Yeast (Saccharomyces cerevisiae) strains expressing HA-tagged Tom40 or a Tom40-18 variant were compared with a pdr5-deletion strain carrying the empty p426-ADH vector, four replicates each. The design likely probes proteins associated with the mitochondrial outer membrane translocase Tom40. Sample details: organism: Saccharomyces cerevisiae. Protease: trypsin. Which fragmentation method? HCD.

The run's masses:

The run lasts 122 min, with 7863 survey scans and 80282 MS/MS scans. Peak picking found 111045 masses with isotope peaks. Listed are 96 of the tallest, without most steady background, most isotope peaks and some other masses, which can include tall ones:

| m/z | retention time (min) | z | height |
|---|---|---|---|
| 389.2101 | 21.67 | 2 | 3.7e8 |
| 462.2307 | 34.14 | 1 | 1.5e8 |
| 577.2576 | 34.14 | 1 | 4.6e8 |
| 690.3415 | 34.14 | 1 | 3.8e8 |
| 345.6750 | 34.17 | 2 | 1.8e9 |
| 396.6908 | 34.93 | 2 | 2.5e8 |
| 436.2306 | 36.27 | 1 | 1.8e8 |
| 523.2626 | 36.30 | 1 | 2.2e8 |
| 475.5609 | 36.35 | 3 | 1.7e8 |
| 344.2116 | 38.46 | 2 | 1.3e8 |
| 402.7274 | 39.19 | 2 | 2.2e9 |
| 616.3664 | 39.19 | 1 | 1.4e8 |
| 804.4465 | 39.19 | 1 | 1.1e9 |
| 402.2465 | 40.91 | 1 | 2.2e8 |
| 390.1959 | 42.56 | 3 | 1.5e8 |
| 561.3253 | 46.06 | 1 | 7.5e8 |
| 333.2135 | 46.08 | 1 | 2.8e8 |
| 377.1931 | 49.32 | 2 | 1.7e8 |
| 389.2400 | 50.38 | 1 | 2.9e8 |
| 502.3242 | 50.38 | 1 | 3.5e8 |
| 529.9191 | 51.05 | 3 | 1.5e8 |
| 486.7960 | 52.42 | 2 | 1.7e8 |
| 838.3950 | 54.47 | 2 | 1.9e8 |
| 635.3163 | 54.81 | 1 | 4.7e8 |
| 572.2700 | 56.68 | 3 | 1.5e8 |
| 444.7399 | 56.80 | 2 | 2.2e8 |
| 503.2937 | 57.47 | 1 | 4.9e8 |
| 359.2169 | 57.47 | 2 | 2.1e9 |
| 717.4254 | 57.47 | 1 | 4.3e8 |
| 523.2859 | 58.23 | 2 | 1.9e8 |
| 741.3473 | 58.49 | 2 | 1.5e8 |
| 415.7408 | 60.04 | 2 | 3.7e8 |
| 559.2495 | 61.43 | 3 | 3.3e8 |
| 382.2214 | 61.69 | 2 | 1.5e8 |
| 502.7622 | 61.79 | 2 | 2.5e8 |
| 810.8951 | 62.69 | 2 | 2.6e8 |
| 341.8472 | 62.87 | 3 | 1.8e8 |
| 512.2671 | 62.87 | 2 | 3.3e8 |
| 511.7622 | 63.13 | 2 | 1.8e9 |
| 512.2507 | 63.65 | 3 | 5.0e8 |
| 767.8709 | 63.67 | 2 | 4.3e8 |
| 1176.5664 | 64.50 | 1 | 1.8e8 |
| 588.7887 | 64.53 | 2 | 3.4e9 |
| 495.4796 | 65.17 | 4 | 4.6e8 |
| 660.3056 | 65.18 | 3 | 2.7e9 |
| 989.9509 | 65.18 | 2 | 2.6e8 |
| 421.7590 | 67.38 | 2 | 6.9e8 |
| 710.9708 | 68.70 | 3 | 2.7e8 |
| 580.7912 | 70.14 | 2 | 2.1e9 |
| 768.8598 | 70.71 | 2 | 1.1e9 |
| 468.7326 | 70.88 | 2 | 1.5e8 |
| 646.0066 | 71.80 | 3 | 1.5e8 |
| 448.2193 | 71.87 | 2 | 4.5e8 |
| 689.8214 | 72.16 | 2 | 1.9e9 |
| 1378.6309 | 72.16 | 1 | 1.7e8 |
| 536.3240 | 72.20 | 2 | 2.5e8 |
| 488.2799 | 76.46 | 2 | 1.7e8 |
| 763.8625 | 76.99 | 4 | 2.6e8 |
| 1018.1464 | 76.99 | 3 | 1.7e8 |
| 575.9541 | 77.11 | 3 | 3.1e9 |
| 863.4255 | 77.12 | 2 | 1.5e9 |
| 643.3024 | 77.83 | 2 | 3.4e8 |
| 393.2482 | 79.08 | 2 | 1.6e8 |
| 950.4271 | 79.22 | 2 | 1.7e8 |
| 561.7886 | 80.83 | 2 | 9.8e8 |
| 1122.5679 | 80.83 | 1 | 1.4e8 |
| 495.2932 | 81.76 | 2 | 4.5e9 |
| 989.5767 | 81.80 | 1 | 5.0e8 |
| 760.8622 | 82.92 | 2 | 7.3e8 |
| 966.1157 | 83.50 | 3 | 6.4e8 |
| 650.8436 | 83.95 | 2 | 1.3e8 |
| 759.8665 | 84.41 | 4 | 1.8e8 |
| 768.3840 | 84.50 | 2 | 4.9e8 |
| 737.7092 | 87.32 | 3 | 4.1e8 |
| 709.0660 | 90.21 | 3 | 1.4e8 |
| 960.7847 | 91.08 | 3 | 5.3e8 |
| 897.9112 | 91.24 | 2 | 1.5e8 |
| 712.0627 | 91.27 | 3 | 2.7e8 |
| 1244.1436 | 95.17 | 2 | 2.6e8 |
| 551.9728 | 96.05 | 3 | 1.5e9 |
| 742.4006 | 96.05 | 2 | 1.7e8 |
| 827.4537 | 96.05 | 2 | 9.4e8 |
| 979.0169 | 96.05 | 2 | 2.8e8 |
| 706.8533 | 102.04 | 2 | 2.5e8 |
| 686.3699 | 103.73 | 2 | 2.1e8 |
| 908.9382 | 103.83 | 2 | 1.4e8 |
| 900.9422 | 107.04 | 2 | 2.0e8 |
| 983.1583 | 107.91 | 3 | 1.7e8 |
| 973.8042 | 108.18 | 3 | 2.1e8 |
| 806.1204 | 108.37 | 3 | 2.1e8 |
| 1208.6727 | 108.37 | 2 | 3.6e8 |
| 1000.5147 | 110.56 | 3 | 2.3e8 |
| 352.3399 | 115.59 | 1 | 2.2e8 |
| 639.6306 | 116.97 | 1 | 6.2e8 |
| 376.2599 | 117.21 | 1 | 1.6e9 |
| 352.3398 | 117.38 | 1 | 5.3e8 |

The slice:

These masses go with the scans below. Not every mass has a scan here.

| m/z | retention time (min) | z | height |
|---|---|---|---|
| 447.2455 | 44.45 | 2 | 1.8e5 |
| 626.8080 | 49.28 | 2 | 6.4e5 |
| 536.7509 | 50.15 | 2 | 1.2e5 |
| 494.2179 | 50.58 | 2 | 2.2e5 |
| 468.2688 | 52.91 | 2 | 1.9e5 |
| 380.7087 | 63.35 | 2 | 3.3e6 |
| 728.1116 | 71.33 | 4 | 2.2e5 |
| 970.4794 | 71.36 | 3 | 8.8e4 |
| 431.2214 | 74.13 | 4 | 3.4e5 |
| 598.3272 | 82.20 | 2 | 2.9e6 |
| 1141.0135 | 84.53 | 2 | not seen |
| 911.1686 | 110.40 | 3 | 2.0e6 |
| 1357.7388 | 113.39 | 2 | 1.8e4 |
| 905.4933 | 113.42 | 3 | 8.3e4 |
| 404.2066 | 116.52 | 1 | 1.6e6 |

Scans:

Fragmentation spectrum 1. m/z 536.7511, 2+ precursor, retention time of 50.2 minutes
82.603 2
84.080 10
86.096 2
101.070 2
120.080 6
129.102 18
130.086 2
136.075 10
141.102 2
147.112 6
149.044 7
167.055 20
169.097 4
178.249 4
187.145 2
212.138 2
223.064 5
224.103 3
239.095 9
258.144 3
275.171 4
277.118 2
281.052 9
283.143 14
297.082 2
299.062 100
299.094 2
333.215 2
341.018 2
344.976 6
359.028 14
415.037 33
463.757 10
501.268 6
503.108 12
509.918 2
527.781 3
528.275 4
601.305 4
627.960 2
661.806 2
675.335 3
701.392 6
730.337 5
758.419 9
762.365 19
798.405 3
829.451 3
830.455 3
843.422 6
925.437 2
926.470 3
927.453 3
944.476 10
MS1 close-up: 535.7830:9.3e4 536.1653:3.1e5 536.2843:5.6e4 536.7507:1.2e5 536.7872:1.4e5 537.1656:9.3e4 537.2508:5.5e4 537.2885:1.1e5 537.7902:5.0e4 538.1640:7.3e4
Proposed peptide: FYSSSPEQK (99%)
Assignments: 147.112 is y1, 275.171 is y2, 501.268 is y4, 675.335 is y6, 762.365 is y7, 925.437 is y8, 129.102 is y1-H2O, 130.086 is y1-NH3, 258.144 is y2-NH3, 283.143 is a2, 84.080 is imm(K-NH3), 101.070 is imm(Q), 120.080 is imm(F), 136.075 is imm(Y)
Likely interfering peptide: KTIEYYQK, charge 2, m/z 536.79; its peaks: 730.337 is y5, 798.405 is b6, 843.422 is y6, 926.470 is b7, 944.476 is y7

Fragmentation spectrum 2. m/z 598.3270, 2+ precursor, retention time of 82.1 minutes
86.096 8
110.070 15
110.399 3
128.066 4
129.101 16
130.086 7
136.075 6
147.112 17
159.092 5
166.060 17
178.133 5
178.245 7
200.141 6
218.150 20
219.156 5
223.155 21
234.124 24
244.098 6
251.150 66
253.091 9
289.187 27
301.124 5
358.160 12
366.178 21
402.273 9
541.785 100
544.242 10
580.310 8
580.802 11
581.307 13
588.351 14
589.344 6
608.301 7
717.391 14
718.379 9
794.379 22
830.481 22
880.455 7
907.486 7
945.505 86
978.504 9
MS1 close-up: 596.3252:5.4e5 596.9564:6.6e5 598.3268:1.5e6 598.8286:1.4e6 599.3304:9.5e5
Proposed peptide: LHDLEWIAAK (99%)
Assignments: 147.112 is y1, 218.150 is y2, 289.187 is y3, 402.273 is y4, 588.351 is y5, 717.391 is y6, 830.481 is y7, 945.505 is y8, 541.785 is y9^2+, 251.150 is b2, 366.178 is b3, 608.301 is b5, 794.379 is b6, 978.504 is b8, 129.101 is y1-H2O, 130.086 is y1-NH3, 200.141 is y2-H2O, 223.155 is a2, 580.310 is a5, 253.091 is int. HD, 358.160 is int. DLE, 544.242 is int. DLEW, 86.096 is imm(L/I), 110.070 is imm(H), 159.092 is imm(W), 219.156 is y2 isotope

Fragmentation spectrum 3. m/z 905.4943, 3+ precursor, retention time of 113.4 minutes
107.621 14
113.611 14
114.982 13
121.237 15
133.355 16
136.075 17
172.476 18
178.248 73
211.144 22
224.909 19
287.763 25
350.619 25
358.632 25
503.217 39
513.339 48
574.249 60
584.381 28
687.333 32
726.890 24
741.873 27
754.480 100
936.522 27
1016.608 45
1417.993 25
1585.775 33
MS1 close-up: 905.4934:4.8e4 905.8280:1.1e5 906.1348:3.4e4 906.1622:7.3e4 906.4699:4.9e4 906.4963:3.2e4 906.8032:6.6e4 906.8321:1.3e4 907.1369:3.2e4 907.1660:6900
Proposed peptide: [Gln->pyro-Glu]-QYDLAIELENKLDGIYVGIAPLVGK (90%)
Assignments: 513.339 is y5, 584.381 is y6, 754.480 is y8, 1016.608 is y10, 503.217 is b4, 574.249 is b5, 687.333 is b6, 1585.775 is b14, 211.144 is int. PL, 136.075 is imm(Y)

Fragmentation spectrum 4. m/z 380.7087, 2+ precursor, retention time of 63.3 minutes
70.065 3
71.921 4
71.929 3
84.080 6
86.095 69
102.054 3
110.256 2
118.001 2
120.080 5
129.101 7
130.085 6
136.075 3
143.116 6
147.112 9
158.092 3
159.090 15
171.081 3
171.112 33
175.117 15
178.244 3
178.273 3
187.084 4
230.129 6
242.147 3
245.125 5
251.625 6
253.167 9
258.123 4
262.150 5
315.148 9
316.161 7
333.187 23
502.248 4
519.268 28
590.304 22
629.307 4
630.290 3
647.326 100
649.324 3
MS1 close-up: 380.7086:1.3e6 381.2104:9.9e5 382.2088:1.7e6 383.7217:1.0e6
Proposed peptide: IGAWASR (99%)
Assignments: 175.117 is y1, 262.150 is y2, 333.187 is y3, 519.268 is y4, 590.304 is y5, 647.326 is y6, 171.112 is b2, 242.147 is b3, 158.092 is y1-NH3, 245.125 is y2-NH3, 316.161 is y3-NH3, 502.248 is y4-NH3, 251.625 is y4-NH3^2+, 629.307 is y6-H2O, 630.290 is y6-NH3, 143.116 is a2, 230.129 is int. AW-CO, 258.123 is int. AW, 86.095 is imm(L/I), 159.090 is imm(W)

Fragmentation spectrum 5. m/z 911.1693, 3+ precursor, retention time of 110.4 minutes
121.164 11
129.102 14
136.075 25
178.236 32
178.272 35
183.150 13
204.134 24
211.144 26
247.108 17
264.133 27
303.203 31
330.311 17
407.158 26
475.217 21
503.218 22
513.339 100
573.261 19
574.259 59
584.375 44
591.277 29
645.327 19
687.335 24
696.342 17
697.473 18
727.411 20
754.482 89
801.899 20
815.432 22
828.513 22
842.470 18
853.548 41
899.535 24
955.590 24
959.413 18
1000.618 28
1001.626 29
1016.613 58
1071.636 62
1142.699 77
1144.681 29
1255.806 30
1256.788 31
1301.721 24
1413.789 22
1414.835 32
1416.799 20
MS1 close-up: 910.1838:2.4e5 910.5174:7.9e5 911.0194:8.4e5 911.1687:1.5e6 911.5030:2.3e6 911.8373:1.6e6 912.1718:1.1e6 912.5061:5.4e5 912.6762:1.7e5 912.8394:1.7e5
Compared with scan 3, this peptide measures about 17.03 Da heavier. Shared peaks include scan 3's y5, y6, y8 and y10. Moved by the same mass: scan 3's b5 to 591.277.
Proposed peptide: QYDLAIELENKLDGIYVGIAPLVGK (99%)
Assignments: 204.134 is y2, 303.203 is y3, 513.339 is y5, 584.375 is y6, 697.473 is y7, 754.482 is y8, 853.548 is y9, 1016.613 is y10, 1414.835 is y14, 407.158 is b3, 591.277 is b5, 801.899 is b14^2+, 129.102 is y1-H2O, 503.218 is b4-NH3, 573.261 is b5-H2O, 574.259 is b5-NH3, 687.335 is b6-NH3, 264.133 is a2, 183.150 is int. PL-CO, 211.144 is int. PL, 136.075 is imm(Y)

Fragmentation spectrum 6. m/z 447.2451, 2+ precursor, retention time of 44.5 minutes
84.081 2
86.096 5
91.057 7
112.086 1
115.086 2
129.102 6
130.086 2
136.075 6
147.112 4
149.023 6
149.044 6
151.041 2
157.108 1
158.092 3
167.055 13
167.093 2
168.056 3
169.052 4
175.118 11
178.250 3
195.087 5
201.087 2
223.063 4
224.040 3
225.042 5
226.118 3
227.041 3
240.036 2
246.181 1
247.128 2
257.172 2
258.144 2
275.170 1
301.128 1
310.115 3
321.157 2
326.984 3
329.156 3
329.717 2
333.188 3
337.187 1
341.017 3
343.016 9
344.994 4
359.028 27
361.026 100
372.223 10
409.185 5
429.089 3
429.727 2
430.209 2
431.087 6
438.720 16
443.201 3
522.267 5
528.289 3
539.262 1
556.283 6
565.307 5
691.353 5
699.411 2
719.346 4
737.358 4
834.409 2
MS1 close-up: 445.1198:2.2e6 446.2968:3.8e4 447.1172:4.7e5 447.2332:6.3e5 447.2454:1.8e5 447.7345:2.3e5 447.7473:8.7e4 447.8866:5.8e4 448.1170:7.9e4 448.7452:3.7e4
Proposed peptide: GHDVIPQK (90%)
Assignments: 147.112 is y1, 275.170 is y2, 372.223 is y3, 699.411 is y6, 195.087 is b2, 310.115 is b3, 409.185 is b4, 522.267 is b5, 129.102 is y1-H2O, 130.086 is y1-NH3, 258.144 is y2-NH3, 167.093 is a2, 84.081 is imm(K-NH3), 86.096 is imm(L/I)
Likely interfering peptide: RGDNLYR, charge 2, m/z 447.23; its peaks: 175.118 is y1, 329.156 is b3, 443.201 is b4, 556.283 is b5, 565.307 is y4, 719.346 is b6, 737.358 is y6

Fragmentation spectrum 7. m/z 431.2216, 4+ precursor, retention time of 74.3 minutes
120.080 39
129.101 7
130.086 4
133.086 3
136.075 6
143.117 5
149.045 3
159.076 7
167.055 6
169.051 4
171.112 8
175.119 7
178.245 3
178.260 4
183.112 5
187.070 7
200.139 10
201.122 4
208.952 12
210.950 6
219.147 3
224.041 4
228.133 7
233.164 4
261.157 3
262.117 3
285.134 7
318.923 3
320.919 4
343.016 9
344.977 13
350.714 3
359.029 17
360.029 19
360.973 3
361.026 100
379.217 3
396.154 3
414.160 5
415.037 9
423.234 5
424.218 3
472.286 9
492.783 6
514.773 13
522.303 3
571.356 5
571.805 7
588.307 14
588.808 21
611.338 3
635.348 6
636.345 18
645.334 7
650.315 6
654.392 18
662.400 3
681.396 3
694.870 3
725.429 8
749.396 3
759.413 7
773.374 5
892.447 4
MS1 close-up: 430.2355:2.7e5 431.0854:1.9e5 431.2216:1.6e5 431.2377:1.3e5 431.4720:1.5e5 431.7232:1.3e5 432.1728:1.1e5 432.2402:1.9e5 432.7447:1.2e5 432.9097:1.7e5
Proposed peptide: FGEVFHINKPEYNK (90%)
Assignments: 261.157 is y2, 424.218 is y3, 650.315 is y5, 892.447 is y7, 571.805 is y9^2+, 645.334 is y10^2+, 694.870 is y11^2+, 129.101 is y1-H2O, 130.086 is y1-NH3, 120.080 is imm(F), 136.075 is imm(Y)

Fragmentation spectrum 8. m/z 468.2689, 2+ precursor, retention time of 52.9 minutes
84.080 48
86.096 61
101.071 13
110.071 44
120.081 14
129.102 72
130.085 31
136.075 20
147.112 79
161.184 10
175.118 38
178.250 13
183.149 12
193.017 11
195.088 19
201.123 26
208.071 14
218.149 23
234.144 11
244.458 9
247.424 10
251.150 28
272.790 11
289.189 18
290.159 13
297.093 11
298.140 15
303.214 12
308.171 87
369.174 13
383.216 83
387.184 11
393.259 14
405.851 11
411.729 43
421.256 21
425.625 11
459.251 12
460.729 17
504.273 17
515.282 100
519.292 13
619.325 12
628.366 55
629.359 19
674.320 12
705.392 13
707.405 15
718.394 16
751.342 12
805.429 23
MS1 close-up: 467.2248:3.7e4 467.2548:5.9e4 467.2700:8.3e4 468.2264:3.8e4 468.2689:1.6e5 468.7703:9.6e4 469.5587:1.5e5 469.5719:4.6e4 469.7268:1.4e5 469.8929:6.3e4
Proposed peptide: LGHLPEAAK (99%)
Assignments: 147.112 is y1, 218.149 is y2, 289.189 is y3, 515.282 is y5, 628.366 is y6, 383.216 is y7^2+, 411.729 is y8^2+, 308.171 is b3, 421.256 is b4, 718.394 is b7, 129.102 is y1-H2O, 130.085 is y1-NH3, 201.123 is y2-NH3, 805.429 is y8-NH3, 290.159 is b3-H2O, 393.259 is a4, 195.088 is int. GH, 251.150 is int. HL, 298.140 is int. PEA, 369.174 is int. PEAA, 84.080 is imm(K-NH3), 86.096 is imm(L/I), 110.071 is imm(H)

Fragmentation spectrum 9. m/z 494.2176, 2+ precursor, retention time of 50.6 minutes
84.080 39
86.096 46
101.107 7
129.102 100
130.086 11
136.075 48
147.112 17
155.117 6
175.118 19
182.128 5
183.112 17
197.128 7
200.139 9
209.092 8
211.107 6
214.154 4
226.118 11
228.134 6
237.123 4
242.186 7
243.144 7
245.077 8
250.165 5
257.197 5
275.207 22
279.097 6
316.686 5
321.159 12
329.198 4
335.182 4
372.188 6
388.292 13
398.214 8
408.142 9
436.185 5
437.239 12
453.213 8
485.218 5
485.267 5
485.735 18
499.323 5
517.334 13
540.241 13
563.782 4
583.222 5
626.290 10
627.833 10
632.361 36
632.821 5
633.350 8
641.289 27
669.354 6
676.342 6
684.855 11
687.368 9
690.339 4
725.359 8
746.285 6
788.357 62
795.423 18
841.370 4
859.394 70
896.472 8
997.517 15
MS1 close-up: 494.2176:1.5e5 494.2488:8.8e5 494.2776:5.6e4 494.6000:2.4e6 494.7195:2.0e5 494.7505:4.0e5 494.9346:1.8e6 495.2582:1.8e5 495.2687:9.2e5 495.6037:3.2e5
Proposed peptide: QLYM[+15.9949]DC[+71.0371]K (90%)
Assignments: 147.112 is y1, 321.159 is y2, 436.185 is y3, 583.222 is y4, 746.285 is y5, 129.102 is y1-H2O, 130.086 is y1-NH3, 214.154 is a2, 485.218 is prec-H2O^2+, 84.080 is imm(K-NH3), 86.096 is imm(L/I), 101.107 is imm(K), 136.075 is imm(Y)

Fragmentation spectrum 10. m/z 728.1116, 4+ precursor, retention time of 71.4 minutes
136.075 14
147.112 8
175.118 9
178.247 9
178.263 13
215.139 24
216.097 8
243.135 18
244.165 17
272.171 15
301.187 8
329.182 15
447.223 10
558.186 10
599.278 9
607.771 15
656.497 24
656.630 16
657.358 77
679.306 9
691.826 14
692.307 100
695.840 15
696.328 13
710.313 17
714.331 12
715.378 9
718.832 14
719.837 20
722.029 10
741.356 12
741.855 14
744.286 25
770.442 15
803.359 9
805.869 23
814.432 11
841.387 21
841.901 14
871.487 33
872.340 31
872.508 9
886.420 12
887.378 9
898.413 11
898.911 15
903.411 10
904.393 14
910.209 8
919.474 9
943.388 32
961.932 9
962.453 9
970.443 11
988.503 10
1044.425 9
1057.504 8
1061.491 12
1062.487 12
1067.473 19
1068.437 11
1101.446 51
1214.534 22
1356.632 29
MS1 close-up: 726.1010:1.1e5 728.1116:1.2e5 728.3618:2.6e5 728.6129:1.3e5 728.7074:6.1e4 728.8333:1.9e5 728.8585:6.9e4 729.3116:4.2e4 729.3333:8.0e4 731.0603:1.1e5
Proposed peptide: NANKEESINHSSAVEANSGVTLPLDANK (90%)
Assignments: 147.112 is y1, 447.223 is y4, 657.358 is y6, 329.182 is y6^2+, 770.442 is y7, 871.487 is y8, 886.420 is b8, 691.826 is b13^2+, 741.356 is b14^2+, 805.869 is b15^2+, 841.387 is b16^2+, 898.413 is b17^2+, 599.278 is b17^3+, 970.443 is b19^2+, 961.932 is b19-NH3^2+, 1061.491 is b21-H2O^2+, 741.855 is b14^2+ isotope, 898.911 is b17^2+ isotope

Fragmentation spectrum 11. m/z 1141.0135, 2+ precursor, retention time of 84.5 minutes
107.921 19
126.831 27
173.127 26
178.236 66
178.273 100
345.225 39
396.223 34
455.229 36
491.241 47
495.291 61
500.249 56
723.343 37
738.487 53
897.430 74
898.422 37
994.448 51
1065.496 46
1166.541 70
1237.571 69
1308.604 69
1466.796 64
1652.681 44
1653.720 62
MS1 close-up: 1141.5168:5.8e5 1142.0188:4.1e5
Proposed peptide: SINNAEADSAAATAAAETMTQDK (90%)
Assignments: 491.241 is y4, 723.343 is y6, 994.448 is y9, 1065.496 is y10, 1166.541 is y11, 1237.571 is y12, 1308.604 is y13, 500.249 is b5, 173.127 is a2

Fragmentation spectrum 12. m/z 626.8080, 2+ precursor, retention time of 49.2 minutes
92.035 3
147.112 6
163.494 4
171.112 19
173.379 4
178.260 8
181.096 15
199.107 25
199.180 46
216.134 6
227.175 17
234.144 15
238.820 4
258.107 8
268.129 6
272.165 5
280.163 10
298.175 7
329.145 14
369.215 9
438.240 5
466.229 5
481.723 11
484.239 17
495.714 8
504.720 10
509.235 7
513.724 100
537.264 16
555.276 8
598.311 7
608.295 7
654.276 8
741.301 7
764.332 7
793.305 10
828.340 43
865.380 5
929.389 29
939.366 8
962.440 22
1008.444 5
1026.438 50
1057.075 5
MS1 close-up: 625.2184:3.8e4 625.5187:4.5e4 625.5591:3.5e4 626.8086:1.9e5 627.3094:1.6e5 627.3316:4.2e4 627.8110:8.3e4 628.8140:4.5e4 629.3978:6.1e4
Proposed peptide: IIPTSSGTM[Oxidation]DSK (99%)
Assignments: 147.112 is y1, 234.144 is y2, 654.276 is y6, 741.301 is y7, 828.340 is y8, 929.389 is y9, 1026.438 is y10, 513.724 is y10^2+, 227.175 is b2, 216.134 is y2-H2O, 962.440 is y10-CH4SO, 481.723 is y10-CH4SO^2+, 504.720 is y10-H2O^2+, 199.180 is a2, 171.112 is int. PT-CO, 181.096 is int. PT-H2O, 199.107 is int. PT

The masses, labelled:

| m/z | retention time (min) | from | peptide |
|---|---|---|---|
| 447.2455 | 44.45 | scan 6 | GHDVIPQK |
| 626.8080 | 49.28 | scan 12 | IIPTSSGTM[Oxidation]DSK |
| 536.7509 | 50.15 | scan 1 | FYSSSPEQK |
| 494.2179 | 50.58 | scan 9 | QLYM[+15.9949]DC[+71.0371]K |
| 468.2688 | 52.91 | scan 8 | LGHLPEAAK |
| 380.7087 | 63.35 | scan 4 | IGAWASR |
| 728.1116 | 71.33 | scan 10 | NANKEESINHSSAVEANSGVTLPLDANK |
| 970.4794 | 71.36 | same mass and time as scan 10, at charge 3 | NANKEESINHSSAVEANSGVTLPLDANK |
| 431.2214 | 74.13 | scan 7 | FGEVFHINKPEYNK |
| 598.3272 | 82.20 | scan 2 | LHDLEWIAAK |
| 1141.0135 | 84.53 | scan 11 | SINNAEADSAAATAAAETMTQDK |
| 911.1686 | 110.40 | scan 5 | QYDLAIELENKLDGIYVGIAPLVGK |
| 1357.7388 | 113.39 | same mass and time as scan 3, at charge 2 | [Gln->pyro-Glu]-QYDLAIELENKLDGIYVGIAPLVGK |
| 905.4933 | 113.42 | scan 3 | [Gln->pyro-Glu]-QYDLAIELENKLDGIYVGIAPLVGK |
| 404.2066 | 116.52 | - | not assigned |